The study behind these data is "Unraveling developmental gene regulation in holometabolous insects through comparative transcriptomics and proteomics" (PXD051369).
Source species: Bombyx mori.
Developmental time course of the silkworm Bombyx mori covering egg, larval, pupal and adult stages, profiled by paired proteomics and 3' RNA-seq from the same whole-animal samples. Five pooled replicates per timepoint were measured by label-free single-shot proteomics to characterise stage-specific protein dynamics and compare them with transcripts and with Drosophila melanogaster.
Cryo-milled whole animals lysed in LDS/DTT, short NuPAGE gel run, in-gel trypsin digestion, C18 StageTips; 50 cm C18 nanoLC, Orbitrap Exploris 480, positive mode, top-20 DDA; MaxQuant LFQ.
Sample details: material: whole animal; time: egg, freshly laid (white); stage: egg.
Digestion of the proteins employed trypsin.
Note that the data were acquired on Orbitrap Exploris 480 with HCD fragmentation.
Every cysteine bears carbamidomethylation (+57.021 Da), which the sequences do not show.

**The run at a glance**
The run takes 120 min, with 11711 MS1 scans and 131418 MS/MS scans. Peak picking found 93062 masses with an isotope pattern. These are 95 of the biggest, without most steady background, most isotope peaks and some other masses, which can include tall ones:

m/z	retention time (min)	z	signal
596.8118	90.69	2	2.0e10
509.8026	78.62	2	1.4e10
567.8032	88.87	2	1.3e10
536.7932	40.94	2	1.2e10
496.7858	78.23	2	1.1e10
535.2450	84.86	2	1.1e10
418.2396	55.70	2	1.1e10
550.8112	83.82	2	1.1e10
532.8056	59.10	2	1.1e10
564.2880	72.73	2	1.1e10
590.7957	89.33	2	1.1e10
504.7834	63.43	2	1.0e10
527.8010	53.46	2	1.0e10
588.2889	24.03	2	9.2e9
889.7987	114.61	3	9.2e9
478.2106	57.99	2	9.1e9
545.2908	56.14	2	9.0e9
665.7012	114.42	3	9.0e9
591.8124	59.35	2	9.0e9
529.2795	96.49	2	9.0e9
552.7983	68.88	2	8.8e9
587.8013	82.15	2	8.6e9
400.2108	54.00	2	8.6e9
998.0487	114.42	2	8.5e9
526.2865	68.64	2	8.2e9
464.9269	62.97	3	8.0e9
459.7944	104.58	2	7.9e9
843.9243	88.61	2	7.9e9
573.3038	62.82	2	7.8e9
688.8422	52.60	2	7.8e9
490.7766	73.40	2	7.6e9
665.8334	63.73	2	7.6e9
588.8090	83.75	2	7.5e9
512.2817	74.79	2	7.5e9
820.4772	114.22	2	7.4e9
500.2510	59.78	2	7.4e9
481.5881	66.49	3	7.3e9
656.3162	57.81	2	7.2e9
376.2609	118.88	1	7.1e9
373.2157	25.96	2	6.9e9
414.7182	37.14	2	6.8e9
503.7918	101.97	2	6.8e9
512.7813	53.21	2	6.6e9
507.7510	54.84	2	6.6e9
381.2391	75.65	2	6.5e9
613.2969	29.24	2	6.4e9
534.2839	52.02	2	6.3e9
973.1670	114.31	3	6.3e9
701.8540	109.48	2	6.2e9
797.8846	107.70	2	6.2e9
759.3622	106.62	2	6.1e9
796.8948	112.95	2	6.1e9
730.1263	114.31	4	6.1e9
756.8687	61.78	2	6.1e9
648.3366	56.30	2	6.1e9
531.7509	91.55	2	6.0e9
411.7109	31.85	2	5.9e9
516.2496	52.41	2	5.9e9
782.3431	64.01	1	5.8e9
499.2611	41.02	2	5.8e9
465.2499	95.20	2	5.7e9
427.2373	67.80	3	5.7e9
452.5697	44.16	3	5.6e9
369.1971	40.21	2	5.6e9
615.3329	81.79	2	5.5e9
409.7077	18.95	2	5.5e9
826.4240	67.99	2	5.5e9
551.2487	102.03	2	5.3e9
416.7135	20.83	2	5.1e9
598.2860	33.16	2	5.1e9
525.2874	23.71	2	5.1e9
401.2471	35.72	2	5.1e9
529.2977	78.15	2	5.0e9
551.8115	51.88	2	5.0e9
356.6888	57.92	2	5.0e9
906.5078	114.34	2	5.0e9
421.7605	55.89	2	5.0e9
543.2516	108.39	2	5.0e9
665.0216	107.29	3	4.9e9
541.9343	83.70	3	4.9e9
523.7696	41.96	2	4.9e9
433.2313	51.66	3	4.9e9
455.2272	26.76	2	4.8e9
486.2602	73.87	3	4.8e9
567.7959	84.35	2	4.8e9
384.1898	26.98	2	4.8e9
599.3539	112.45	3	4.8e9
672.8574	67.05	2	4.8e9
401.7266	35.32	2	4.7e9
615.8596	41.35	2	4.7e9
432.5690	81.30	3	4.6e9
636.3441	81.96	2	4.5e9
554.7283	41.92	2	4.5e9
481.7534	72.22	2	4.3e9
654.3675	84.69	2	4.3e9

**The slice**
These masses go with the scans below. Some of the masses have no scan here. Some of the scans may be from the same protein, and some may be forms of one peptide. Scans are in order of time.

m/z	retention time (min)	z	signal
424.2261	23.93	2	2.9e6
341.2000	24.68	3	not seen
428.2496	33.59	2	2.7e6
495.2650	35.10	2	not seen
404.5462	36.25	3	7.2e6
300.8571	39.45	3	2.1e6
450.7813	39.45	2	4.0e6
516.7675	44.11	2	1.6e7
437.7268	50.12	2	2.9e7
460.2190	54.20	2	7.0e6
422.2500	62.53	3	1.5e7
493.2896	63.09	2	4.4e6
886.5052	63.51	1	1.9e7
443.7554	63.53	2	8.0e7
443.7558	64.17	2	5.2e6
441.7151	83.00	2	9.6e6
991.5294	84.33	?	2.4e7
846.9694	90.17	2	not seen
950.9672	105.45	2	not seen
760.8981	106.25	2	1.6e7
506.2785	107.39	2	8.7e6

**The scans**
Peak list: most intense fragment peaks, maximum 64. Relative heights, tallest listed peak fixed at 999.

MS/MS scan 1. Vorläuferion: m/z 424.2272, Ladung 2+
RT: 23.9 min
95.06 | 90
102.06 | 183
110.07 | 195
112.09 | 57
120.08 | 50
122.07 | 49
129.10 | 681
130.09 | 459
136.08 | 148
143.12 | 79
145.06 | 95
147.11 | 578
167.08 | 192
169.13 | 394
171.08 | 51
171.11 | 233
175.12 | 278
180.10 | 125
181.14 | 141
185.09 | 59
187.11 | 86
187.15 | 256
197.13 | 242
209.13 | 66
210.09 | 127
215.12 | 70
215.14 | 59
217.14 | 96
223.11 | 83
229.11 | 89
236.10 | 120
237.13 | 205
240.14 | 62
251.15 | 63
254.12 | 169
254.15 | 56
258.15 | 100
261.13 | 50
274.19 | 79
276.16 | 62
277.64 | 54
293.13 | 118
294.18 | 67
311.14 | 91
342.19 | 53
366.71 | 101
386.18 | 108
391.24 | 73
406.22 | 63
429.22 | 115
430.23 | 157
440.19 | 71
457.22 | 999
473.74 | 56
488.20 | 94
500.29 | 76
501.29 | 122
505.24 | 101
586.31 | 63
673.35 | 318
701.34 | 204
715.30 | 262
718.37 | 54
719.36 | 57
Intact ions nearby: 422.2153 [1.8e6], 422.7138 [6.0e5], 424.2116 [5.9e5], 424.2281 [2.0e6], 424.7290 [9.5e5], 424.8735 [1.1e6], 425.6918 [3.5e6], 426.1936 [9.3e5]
Possible identities:
1. DRGQPFK (fairly high)
Source protein: peptidylprolyl isomerase (733041, Q1HPH9)
Ions assigned: 147.11 [y1]; 294.18 [y2]; 391.24 [y3]; 366.71 [y6^2+]; 457.22 [b4]; 229.11 [b4^2+]; 277.64 [b5^2+]; 701.34 [b6]; 129.10 [y1-H2O]; 130.09 [y1-NH3]; 440.19 [b4-NH3]; 429.22 [a4]; 673.35 [a6]; 342.19 [internal RGQ]; 112.09 [imm. R-NH3]; 120.08 [imm. F]

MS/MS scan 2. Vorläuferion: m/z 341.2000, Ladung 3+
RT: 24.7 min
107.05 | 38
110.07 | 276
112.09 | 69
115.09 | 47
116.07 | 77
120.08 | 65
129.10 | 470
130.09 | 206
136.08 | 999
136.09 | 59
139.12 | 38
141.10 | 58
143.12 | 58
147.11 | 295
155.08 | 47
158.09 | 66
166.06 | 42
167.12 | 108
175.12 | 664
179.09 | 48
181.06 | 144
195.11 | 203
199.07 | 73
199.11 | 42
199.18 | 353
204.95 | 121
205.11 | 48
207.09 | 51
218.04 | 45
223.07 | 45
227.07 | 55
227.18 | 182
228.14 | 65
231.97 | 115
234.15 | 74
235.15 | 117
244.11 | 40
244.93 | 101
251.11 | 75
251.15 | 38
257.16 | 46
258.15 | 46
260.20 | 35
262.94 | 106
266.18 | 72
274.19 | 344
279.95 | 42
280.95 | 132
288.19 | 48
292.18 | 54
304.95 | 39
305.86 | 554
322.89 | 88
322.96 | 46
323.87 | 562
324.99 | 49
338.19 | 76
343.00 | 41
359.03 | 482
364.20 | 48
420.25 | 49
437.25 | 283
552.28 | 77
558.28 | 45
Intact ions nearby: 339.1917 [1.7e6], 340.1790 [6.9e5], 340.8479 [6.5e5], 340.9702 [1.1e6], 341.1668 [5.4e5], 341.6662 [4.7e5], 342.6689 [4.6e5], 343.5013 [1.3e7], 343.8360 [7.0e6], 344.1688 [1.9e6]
Possible identities: unidentified

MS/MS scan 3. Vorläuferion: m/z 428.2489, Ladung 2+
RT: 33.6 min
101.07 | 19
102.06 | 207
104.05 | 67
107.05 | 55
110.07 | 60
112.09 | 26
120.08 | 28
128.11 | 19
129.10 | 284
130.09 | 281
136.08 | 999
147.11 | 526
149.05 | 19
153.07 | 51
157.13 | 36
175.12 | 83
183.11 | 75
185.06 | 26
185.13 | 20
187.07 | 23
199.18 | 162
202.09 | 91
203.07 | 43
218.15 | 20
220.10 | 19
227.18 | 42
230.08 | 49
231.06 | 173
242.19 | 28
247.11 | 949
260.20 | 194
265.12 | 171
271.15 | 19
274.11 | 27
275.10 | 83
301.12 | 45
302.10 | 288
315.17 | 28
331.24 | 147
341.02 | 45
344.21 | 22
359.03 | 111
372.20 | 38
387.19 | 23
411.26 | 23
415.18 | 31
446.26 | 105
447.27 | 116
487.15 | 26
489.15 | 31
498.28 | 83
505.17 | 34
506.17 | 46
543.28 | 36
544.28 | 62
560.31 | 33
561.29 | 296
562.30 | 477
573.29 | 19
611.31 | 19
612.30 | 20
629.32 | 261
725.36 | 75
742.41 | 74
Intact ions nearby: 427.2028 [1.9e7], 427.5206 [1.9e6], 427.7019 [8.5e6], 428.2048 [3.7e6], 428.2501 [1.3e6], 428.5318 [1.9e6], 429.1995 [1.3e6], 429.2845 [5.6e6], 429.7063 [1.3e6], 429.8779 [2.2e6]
Possible identities:
1. IIMSHVR (medium)
Source protein: Dynamin (A0A8R2C700), if the peptide is right
Ions assigned: 175.12 [y1]; 411.26 [y3]; 498.28 [y4]; 629.32 [y5]; 315.17 [y5^2+]; 742.41 [y6]; 227.18 [b2]; 611.31 [y5-H2O]; 612.30 [y5-NH3]; 199.18 [a2]; 104.05 [imm. M]; 110.07 [imm. H]; 112.09 [imm. R-NH3]

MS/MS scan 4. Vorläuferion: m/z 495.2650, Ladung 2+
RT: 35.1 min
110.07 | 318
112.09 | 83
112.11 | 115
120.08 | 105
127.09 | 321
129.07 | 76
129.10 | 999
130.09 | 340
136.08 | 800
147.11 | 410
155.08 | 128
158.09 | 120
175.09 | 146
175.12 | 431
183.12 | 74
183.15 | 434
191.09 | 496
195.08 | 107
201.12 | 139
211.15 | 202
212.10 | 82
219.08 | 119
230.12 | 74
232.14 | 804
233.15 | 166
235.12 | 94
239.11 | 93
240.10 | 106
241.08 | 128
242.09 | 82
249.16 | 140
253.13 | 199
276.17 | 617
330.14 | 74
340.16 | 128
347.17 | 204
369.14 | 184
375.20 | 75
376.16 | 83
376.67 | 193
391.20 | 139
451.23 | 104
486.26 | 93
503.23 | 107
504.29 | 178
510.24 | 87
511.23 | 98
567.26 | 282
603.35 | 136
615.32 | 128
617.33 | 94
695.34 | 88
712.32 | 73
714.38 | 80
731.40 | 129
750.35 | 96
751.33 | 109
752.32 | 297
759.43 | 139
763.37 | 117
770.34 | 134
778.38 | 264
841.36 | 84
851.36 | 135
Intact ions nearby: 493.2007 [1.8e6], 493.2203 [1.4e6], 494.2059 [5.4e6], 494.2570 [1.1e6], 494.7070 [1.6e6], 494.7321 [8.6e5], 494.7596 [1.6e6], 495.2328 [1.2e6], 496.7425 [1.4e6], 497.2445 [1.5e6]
Possible identities:
1. QEQVLDTR with an M+1 precursor (fairly high)
Source protein: WD repeat domain 61 (732907, Q1HQ69)
Ions assigned: 175.12 [y1]; 276.17 [y2]; 391.20 [y3]; 504.29 [y4]; 603.35 [y5]; 731.40 [y6]; 158.09 [y1-NH3]; 486.26 [y4-H2O]; 714.38 [y6-NH3]; 240.10 [b2-H2O]; 241.08 [b2-NH3]; 369.14 [b3-NH3]; 695.34 [b6-H2O]; 230.12 [a2]; 112.09 [imm. R-NH3]

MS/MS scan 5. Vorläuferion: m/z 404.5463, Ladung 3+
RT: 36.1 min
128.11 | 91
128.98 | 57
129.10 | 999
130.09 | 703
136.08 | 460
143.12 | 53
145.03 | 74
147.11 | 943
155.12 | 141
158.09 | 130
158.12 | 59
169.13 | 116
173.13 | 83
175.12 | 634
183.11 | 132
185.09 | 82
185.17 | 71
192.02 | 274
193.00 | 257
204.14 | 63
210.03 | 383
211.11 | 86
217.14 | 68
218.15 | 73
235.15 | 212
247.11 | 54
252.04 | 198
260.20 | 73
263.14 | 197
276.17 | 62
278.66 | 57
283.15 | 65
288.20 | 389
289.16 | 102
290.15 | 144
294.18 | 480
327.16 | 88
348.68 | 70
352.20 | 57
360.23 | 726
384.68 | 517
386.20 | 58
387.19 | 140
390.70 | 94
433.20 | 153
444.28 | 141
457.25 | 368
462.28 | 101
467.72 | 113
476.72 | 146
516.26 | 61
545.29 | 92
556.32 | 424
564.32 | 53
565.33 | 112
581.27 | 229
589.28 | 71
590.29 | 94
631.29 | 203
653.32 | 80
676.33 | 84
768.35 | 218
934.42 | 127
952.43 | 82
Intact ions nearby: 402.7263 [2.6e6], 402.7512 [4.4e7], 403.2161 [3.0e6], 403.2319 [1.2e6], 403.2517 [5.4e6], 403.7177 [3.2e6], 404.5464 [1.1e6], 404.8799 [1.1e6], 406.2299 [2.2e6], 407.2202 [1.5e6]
Possible identities:
1. HFRPDDPSIK (high)
Source protein: Dynamin (A0A8R2C700)
Ions assigned: 147.11 [y1]; 260.20 [y2]; 444.28 [y4]; 386.20 [y7^2+]; 653.32 [b5]; 327.16 [b5^2+]; 768.35 [b6]; 384.68 [b6^2+]; 433.20 [b7^2+]; 952.43 [b8]; 476.72 [b8^2+]; 129.10 [y1-H2O]; 130.09 [y1-NH3]; 934.42 [b8-H2O]; 467.72 [b8-H2O^2+]; 516.26 [internal FRPD]

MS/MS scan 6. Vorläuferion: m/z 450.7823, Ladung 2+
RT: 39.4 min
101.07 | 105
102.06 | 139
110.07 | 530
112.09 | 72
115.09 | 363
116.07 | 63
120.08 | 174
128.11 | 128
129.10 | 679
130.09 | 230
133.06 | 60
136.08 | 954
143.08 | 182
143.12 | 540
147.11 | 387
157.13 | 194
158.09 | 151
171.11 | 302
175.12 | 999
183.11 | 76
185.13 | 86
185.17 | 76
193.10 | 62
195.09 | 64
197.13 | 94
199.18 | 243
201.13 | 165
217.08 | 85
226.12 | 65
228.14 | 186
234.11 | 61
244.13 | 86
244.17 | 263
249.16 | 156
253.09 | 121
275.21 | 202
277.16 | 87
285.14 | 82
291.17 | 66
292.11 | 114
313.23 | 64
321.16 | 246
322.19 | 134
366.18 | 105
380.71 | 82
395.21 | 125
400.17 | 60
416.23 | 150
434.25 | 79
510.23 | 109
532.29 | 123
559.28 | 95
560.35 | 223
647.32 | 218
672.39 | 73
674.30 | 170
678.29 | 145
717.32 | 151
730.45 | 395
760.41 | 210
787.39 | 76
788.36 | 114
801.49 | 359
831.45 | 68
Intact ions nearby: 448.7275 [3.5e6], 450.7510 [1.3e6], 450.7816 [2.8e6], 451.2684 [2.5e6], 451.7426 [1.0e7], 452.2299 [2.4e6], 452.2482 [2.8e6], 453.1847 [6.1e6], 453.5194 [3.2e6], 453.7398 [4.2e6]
Possible identities:
1. VAGLGLDKK (high)
Source protein: RNA helicase (101746250, A0A8R2AN10)
Ions assigned: 147.11 [y1]; 275.21 [y2]; 560.35 [y5]; 730.45 [y7]; 801.49 [y8]; 171.11 [b2]; 228.14 [b3]; 129.10 [y1-H2O]; 130.09 [y1-NH3]; 143.12 [a2]
Further peaks fit a co-eluting peptide: AALDHFTK (2+, m/z 451.74): 143.08 [b2]; 532.29 [y4]; 647.32 [y5]; 760.41 [y6]; 831.45 [y7]

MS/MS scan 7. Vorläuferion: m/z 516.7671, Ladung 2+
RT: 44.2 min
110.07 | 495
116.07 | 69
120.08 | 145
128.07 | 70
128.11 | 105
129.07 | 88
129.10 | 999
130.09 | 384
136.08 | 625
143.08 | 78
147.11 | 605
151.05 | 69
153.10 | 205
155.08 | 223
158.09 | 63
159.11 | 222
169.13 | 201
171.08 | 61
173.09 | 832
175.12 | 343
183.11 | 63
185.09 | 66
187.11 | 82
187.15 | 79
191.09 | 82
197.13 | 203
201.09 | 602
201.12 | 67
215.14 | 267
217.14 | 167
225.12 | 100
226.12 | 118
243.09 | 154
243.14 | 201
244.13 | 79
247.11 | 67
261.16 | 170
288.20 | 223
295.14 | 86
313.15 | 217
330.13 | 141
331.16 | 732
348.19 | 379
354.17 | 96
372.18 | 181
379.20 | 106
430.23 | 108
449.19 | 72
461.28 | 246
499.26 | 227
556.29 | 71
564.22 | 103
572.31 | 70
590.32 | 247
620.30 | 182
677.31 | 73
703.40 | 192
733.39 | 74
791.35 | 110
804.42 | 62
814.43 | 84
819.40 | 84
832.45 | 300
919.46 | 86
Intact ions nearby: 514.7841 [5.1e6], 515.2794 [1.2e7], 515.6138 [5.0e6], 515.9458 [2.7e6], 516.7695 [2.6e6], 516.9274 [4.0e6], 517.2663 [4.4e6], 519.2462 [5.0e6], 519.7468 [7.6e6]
Possible identities:
1. AEELEISNK (high)
Source protein: RNA helicase (101746250, A0A8R2AN10)
Ions assigned: 147.11 [y1]; 261.16 [y2]; 348.19 [y3]; 461.28 [y4]; 590.32 [y5]; 703.40 [y6]; 832.45 [y7]; 201.09 [b2]; 330.13 [b3]; 129.10 [y1-H2O]; 130.09 [y1-NH3]; 244.13 [y2-NH3]; 331.16 [y3-NH3]; 572.31 [y5-H2O]; 814.43 [y7-H2O]; 173.09 [a2]; 372.18 [internal EEL]

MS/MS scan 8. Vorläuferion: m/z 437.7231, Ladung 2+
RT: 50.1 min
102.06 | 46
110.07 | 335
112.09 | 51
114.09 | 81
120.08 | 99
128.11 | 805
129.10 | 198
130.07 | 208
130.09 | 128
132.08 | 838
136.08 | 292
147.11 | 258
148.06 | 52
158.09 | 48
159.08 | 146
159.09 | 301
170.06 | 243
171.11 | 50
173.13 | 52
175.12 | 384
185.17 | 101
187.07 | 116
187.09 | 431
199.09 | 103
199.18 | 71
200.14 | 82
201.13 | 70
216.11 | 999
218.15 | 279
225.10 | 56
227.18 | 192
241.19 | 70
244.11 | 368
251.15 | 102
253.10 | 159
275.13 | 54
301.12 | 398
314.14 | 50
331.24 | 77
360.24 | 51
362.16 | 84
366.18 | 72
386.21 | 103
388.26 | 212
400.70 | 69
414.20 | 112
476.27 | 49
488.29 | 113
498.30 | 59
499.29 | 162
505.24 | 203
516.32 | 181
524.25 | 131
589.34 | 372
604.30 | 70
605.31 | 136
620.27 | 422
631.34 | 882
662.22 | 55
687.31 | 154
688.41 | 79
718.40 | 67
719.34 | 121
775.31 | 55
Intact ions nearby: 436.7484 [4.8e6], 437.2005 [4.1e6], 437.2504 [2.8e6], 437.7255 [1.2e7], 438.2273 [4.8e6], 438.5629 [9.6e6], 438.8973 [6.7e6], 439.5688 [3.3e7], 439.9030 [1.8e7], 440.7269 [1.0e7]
Possible identities:
1. GWDQGLAK (fairly high)
Source protein: peptidylprolyl isomerase (733041, Q1HPH9)
Ions assigned: 147.11 [y1]; 218.15 [y2]; 331.24 [y3]; 388.26 [y4]; 516.32 [y5]; 631.34 [y6]; 244.11 [b2]; 129.10 [y1-H2O]; 130.09 [y1-NH3]; 200.14 [y2-H2O]; 201.13 [y2-NH3]; 499.29 [y5-NH3]; 400.70 [y7-NH3^2+]; 216.11 [a2]; 301.12 [internal DQG]; 414.20 [internal DQGL]; 159.09 [imm. W]

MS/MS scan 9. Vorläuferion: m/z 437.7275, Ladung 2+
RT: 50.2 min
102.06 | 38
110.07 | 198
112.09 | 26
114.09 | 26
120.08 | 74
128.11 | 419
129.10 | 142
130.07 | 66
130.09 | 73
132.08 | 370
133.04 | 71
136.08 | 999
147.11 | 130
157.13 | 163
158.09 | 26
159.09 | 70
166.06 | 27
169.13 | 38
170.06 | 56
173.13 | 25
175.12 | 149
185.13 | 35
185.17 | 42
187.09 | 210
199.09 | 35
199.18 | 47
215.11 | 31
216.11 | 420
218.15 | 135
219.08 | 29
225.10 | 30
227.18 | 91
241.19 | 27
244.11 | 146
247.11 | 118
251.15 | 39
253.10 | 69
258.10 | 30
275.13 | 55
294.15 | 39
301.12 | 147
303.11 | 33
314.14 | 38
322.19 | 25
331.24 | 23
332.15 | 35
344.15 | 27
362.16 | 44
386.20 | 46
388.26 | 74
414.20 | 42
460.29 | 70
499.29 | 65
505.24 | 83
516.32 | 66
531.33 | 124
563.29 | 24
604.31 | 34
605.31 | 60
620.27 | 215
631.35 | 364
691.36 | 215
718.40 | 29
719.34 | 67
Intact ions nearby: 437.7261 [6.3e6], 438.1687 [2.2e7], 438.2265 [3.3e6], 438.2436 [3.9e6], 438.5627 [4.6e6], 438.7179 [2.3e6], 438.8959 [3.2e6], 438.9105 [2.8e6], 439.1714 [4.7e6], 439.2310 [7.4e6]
Same precursor as scan 8 and at about the same time. Recurring here: scan 8's b2, y1, y2, y3, y4, y5 and y6.
Possible identities:
1. GWDQGLAK (high)
Source protein: peptidylprolyl isomerase (733041, Q1HPH9)
Ions assigned: 147.11 [y1]; 218.15 [y2]; 331.24 [y3]; 388.26 [y4]; 516.32 [y5]; 631.35 [y6]; 244.11 [b2]; 129.10 [y1-H2O]; 130.09 [y1-NH3]; 499.29 [y5-NH3]; 216.11 [a2]; 301.12 [internal DQG]; 414.20 [internal DQGL]; 159.09 [imm. W]

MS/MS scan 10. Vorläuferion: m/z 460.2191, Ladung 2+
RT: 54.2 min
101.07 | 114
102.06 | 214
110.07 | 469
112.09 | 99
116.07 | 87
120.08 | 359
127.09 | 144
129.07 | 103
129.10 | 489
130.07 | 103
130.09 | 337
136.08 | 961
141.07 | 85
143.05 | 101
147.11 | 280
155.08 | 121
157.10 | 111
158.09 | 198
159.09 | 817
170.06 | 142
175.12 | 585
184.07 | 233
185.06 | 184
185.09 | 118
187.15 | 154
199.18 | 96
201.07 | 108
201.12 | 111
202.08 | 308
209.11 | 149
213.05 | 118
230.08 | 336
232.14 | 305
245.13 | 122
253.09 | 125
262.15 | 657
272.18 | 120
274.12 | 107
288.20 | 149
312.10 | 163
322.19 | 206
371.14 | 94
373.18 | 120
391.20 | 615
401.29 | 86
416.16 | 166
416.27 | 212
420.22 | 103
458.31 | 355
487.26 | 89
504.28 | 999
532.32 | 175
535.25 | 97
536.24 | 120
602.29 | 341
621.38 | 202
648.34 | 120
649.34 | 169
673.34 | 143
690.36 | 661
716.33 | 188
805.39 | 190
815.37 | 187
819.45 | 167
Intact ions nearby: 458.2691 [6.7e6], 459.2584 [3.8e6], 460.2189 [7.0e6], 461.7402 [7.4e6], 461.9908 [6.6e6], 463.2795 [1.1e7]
Possible identities:
1. NDWLESR (high)
Source protein: Dynamin (A0A8R2C700)
Ions assigned: 175.12 [y1]; 262.15 [y2]; 391.20 [y3]; 504.28 [y4]; 690.36 [y5]; 805.39 [y6]; 230.08 [b2]; 416.16 [b3]; 158.09 [y1-NH3]; 245.13 [y2-NH3]; 373.18 [y3-H2O]; 487.26 [y4-NH3]; 673.34 [y5-NH3]; 213.05 [b2-NH3]; 202.08 [a2]; 102.06 [imm. E]; 112.09 [imm. R-NH3]; 159.09 [imm. W]

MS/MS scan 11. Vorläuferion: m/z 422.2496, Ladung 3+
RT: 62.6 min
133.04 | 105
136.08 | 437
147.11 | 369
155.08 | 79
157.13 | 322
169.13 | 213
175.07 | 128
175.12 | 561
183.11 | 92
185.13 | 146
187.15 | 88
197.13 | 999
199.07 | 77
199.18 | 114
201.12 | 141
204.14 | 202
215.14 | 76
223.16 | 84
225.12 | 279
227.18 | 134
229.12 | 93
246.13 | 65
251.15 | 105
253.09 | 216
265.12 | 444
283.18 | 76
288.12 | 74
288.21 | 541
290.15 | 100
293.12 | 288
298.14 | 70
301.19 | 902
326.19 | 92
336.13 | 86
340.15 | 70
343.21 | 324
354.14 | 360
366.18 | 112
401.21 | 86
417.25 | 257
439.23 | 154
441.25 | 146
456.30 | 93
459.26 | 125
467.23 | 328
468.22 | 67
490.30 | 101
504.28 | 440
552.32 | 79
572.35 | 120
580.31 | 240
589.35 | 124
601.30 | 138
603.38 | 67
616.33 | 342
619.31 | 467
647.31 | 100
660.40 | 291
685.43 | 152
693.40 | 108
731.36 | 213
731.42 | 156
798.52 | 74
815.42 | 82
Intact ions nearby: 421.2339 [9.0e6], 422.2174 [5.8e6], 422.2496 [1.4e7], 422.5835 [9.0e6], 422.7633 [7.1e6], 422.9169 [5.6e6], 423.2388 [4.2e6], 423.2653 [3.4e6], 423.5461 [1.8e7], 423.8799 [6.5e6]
Possible identities:
1. ITDHILIGTPGK (high)
Source protein: RNA helicase (101746250, A0A8R2AN10)
Ions assigned: 147.11 [y1]; 204.14 [y2]; 301.19 [y3]; 459.26 [y5]; 572.35 [y6]; 685.43 [y7]; 798.52 [y8]; 215.14 [b2]; 467.23 [b4]; 580.31 [b5]; 693.40 [b6]; 283.18 [y3-H2O]; 441.25 [y5-H2O]; 197.13 [b2-H2O]; 187.15 [a2]; 439.23 [a4]; 552.32 [a5]; 336.13 [internal TDH-H2O]; 354.14 [internal TDH]; 366.18 [internal DHI]

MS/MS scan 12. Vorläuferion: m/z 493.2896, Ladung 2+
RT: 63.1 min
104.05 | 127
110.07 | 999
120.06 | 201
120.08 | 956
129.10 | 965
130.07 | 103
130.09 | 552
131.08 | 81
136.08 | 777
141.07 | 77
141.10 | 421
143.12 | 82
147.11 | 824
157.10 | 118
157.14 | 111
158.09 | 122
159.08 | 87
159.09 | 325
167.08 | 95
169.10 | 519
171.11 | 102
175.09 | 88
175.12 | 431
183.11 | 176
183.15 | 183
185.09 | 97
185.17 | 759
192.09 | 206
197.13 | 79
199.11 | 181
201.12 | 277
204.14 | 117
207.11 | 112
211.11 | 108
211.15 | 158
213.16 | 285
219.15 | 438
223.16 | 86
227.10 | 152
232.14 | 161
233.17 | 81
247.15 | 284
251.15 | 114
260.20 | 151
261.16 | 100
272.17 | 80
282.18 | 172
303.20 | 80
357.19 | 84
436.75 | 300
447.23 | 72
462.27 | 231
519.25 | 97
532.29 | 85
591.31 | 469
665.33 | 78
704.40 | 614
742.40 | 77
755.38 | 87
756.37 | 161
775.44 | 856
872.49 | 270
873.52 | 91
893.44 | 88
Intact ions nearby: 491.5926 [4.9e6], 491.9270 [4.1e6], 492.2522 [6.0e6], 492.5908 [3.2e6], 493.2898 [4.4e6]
Possible identities:
1. LPALETSVR (high)
Source protein: tRNA-dihydrouridine(47) synthase [NAD(P)(+)] (101735770, A0A8R1WLU3)
Ions assigned: 175.12 [y1]; 462.27 [y4]; 591.31 [y5]; 704.40 [y6]; 775.44 [y7]; 872.49 [y8]; 436.75 [y8^2+]; 211.15 [b2]; 282.18 [b3]; 158.09 [y1-NH3]; 183.15 [a2]

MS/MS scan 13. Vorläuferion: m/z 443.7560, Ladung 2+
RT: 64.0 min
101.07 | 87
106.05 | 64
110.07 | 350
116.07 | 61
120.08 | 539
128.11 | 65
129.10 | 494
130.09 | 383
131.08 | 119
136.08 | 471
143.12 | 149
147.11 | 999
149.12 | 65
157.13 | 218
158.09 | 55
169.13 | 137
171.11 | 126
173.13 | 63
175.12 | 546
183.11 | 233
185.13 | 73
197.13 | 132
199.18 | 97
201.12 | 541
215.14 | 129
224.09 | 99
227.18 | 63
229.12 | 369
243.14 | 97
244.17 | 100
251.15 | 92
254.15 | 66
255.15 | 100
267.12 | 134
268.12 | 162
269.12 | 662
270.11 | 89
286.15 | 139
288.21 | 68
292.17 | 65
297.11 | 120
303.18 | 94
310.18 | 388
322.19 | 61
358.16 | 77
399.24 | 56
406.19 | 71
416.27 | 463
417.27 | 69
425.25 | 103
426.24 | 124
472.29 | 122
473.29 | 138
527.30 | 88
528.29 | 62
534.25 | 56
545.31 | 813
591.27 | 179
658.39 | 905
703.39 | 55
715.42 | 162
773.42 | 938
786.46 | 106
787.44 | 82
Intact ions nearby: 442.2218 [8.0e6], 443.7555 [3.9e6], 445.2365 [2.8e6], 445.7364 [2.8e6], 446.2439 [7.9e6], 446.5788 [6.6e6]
Possible identities:
1. LDIEIQR (high)
Source protein: RNA helicase (101746250, A0A8R2AN10)
Ions assigned: 175.12 [y1]; 303.18 [y2]; 545.31 [y4]; 658.39 [y5]; 773.42 [y6]; 229.12 [b2]; 158.09 [y1-NH3]; 286.15 [y2-NH3]; 399.24 [y3-NH3]; 527.30 [y4-H2O]; 528.29 [y4-NH3]; 201.12 [a2]; 358.16 [internal DIE]; 101.07 [imm. Q]

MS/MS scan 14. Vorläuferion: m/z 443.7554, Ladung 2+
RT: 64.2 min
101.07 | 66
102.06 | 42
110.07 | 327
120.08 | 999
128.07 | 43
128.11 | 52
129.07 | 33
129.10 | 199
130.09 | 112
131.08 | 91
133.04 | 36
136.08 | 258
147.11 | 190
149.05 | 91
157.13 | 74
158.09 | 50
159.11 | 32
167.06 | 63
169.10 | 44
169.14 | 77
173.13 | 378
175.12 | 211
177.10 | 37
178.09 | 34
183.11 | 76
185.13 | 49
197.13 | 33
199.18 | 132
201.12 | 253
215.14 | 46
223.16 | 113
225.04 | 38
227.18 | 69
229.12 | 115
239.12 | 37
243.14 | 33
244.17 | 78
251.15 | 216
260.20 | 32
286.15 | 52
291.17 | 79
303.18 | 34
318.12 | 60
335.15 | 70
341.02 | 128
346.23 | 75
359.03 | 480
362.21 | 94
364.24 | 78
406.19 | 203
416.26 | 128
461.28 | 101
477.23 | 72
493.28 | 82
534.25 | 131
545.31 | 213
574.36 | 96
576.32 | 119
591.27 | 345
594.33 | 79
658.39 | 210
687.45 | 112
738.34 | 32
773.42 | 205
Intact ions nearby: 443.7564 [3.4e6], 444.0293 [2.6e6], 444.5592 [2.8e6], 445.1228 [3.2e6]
The same precursor as scan 13 and at about the same time. The peaks in common include that scan's b2, y1, y2, y4, y5 and y6.
Possible identities:
1. LDIEIQR (high)
Source protein: RNA helicase (101746250, A0A8R2AN10)
Ions assigned: 175.12 [y1]; 303.18 [y2]; 416.26 [y3]; 545.31 [y4]; 658.39 [y5]; 773.42 [y6]; 229.12 [b2]; 158.09 [y1-NH3]; 286.15 [y2-NH3]; 201.12 [a2]; 101.07 [imm. Q]; 102.06 [imm. E]
Further peaks fit a co-eluting peptide: HLIETFGGAACR (3+, m/z 444.56): 251.15 [b2]; 335.15 [y2]; 364.24 [b3]; 406.19 [y3]; 477.23 [y4]; 493.28 [b4]; 534.25 [y5]; 591.27 [y6]; 594.33 [b5]; 738.34 [y7]

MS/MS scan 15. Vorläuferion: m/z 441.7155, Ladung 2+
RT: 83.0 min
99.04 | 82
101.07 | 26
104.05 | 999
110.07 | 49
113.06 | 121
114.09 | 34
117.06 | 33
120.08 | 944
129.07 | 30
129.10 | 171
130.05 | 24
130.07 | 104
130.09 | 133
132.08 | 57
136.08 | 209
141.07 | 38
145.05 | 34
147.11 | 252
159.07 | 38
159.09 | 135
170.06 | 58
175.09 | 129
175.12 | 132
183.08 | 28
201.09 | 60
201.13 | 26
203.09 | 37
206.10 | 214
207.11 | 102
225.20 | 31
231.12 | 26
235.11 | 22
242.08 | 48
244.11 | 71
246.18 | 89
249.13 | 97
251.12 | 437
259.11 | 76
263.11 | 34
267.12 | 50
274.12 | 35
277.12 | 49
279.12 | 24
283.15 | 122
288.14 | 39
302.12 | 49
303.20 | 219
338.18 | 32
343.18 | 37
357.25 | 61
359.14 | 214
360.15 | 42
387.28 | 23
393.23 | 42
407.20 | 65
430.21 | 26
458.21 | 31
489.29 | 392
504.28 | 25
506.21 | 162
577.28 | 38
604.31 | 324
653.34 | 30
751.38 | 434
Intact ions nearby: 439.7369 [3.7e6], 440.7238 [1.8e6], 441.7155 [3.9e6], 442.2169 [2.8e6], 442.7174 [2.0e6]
Possible identities:
1. MFDWGVK (high)
Source protein: RNA helicase (101746250, A0A8R2AN10)
Ions assigned: 147.11 [y1]; 246.18 [y2]; 303.20 [y3]; 489.29 [y4]; 604.31 [y5]; 751.38 [y6]; 279.12 [b2]; 129.10 [y1-H2O]; 130.09 [y1-NH3]; 251.12 [a2]; 235.11 [internal FD-CO]; 244.11 [internal WG]; 263.11 [internal FD]; 274.12 [internal DW-CO]; 302.12 [internal DW]; 343.18 [internal WGV]; 359.14 [internal DWG]; 458.21 [internal DWGV]; 506.21 [internal FDWG]; 104.05 [imm. M]; 120.08 [imm. F]; 159.09 [imm. W]

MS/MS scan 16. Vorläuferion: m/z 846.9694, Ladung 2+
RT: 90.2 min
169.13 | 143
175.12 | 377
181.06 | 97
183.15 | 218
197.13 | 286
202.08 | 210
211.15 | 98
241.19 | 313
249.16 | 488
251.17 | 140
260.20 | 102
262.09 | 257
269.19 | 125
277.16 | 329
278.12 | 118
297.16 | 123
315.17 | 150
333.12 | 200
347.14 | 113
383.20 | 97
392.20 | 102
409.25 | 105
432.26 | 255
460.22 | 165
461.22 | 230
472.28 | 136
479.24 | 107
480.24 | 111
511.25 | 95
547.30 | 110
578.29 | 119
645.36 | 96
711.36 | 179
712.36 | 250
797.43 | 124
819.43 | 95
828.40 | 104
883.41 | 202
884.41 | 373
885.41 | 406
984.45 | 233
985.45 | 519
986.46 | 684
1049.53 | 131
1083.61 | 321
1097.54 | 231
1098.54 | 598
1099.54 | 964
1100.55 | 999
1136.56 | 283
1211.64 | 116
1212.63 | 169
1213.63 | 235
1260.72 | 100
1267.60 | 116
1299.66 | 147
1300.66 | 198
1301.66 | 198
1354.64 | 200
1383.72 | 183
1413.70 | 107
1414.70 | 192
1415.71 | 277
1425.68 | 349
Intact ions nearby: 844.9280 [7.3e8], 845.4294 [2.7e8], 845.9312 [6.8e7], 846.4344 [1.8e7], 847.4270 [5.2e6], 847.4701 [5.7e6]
Possible identities:
1. VPIGDQPIDIEQQIK (fairly high)
Source protein: Dynamin (A0A8R2C700)
Ions assigned: 260.20 [y2]; 645.36 [y5]; 1083.61 [y9]; 1383.72 [y12]; 797.43 [y14^2+]; 197.13 [b2]; 169.13 [a2]

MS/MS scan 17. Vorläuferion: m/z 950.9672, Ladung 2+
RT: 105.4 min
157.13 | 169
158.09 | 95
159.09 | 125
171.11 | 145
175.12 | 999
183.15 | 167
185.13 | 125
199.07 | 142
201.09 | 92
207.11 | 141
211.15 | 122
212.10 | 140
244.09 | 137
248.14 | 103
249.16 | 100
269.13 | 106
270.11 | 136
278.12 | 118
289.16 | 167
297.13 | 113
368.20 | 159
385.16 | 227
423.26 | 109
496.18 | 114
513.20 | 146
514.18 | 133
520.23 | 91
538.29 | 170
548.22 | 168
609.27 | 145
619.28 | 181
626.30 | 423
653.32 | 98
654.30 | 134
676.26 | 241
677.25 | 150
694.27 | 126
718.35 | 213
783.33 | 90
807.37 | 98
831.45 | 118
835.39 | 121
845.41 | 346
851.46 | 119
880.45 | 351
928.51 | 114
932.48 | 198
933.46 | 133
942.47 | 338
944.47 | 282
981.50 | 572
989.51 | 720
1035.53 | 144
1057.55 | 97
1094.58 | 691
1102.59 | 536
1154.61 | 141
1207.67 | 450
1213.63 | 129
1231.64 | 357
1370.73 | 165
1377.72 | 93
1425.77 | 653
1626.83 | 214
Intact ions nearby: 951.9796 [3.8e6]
Possible identities:
1. ESAENYIITGGLDDYIK (high)
Source protein: WD repeat domain 61 (732907, Q1HQ69)
Ions assigned: 423.26 [y3]; 538.29 [y4]; 653.32 [y5]; 880.45 [y8]; 981.50 [y9]; 1094.58 [y10]; 1207.67 [y11]; 1370.73 [y12]; 694.27 [b6]; 199.07 [b2-H2O]; 270.11 [b3-H2O]; 513.20 [b5-H2O]; 514.18 [b5-NH3]; 676.26 [b6-H2O]; 677.25 [b6-NH3]

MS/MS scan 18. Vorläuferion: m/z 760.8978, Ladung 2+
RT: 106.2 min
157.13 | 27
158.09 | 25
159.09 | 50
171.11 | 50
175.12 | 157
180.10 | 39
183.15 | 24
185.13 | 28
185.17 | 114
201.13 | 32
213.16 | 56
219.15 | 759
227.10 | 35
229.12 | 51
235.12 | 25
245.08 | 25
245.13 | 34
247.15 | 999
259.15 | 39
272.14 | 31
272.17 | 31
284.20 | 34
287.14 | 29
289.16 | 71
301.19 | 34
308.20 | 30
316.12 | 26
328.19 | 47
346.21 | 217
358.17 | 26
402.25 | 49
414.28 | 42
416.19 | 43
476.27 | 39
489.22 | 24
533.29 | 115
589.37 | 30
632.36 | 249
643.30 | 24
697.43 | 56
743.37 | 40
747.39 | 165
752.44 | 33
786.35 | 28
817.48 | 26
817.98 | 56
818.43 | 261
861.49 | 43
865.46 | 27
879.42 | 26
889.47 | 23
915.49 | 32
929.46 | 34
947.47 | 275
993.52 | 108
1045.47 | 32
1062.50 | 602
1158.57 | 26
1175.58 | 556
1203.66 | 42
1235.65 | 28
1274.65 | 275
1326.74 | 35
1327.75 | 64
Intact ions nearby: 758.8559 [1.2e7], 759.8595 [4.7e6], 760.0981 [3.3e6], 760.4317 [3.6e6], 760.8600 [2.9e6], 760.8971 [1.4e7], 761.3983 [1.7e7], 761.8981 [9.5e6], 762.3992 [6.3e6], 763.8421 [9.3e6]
Possible identities:
1. VFVLDEADVMINR (high)
Source protein: RNA helicase (101746250, A0A8R2AN10)
Ions assigned: 175.12 [y1]; 289.16 [y2]; 402.25 [y3]; 533.29 [y4]; 632.36 [y5]; 747.39 [y6]; 818.43 [y7]; 947.47 [y8]; 1062.50 [y9]; 1175.58 [y10]; 1274.65 [y11]; 247.15 [b2]; 346.21 [b3]; 158.09 [y1-NH3]; 272.14 [y2-NH3]; 929.46 [y8-H2O]; 1045.47 [y9-NH3]; 219.15 [a2]; 185.17 [internal VL-CO]; 201.13 [internal LD-CO]; 213.16 [internal VL]; 229.12 [internal LD]; 245.08 [internal DE]; 316.12 [internal DEA]; 328.19 [internal VLD]; 358.17 [internal LDE]

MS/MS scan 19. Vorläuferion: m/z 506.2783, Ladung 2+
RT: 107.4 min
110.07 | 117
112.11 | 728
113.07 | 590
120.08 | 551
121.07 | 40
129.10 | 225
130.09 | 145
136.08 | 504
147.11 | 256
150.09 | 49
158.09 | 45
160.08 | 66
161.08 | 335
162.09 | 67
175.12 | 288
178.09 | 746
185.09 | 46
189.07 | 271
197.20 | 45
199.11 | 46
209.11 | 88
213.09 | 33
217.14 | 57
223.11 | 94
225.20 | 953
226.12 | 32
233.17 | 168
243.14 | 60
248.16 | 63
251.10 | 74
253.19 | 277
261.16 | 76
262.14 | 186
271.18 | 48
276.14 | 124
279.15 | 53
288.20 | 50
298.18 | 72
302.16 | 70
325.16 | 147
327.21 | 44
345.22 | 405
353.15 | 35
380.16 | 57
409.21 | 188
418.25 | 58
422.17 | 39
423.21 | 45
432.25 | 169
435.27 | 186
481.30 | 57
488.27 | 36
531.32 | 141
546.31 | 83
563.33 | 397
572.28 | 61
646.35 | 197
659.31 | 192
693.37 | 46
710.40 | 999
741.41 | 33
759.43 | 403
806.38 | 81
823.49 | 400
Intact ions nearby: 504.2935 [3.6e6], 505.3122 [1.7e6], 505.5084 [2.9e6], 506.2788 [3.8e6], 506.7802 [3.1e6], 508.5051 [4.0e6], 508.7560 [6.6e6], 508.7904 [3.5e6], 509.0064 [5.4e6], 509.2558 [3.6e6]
Possible identities:
1. GMIFQFIR (high)
Source protein: Dynamin (A0A8R2C700)
Ions assigned: 175.12 [y1]; 288.20 [y2]; 435.27 [y3]; 563.33 [y4]; 710.40 [y5]; 823.49 [y6]; 189.07 [b2]; 302.16 [b3]; 158.09 [y1-NH3]; 271.18 [y2-NH3]; 418.25 [y3-NH3]; 546.31 [y4-NH3]; 693.37 [y5-NH3]; 161.08 [a2]; 423.21 [internal FQF]; 120.08 [imm. F]

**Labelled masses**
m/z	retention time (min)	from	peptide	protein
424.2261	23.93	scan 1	DRGQPFK	peptidylprolyl isomerase (Q1HPH9)
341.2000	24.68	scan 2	no label	-
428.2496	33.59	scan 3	IIMSHVR (uncertain)	Dynamin (A0A8R2C700), if the peptide is right
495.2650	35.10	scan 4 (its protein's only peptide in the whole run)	QEQVLDTR with an M+1 precursor	WD repeat domain 61 (Q1HQ69) (rests on one peptide)
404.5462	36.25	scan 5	HFRPDDPSIK	Dynamin (A0A8R2C700)
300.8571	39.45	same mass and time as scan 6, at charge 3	VAGLGLDKK	RNA helicase (A0A8R2AN10)
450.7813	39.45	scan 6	VAGLGLDKK	RNA helicase (A0A8R2AN10)
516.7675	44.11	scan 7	AEELEISNK	RNA helicase (A0A8R2AN10)
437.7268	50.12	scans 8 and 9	GWDQGLAK	peptidylprolyl isomerase (Q1HPH9)
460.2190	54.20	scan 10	NDWLESR	Dynamin (A0A8R2C700)
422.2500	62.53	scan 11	ITDHILIGTPGK	RNA helicase (A0A8R2AN10)
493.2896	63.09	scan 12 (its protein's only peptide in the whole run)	LPALETSVR	tRNA-dihydrouridine(47) synthase [NAD(P)(+)] (A0A8R1WLU3) (rests on one peptide)
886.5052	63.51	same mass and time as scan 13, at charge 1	LDIEIQR	RNA helicase (A0A8R2AN10)
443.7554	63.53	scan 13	LDIEIQR	RNA helicase (A0A8R2AN10)
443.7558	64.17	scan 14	LDIEIQR	RNA helicase (A0A8R2AN10)
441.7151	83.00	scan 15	MFDWGVK	RNA helicase (A0A8R2AN10)
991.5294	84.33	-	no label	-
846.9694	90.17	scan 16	VPIGDQPIDIEQQIK	Dynamin (A0A8R2C700)
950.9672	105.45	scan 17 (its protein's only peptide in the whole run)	ESAENYIITGGLDDYIK	WD repeat domain 61 (Q1HQ69) (rests on one peptide)
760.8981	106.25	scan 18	VFVLDEADVMINR	RNA helicase (A0A8R2AN10)
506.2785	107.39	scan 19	GMIFQFIR	Dynamin (A0A8R2C700)

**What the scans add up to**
- Scans 1, 8 and 9: 2 peptides of peptidylprolyl isomerase (733041, Q1HPH9). These scans cover residues 42-48 and 59-66 of its 108 residues.
- Scans 4 and 17: 2 peptides of WD repeat domain 61 (732907, Q1HQ69). These scans cover residues 53-69 and 164-171 of its 329 residues.
- Scans 5, 10, 16 and 19: 4 peptides of Dynamin (A0A8R2C700). These scans cover residues 144-166, 317-326 and 771-777 of its 918 residues. Scan 3 may belong here too.
- Scans 6, 7, 11, 13, 14, 15 and 18: 6 peptides of RNA helicase (101746250, A0A8R2AN10). These scans cover residues 9-26, 61-67, 195-213 and 224-236 of its 465 residues.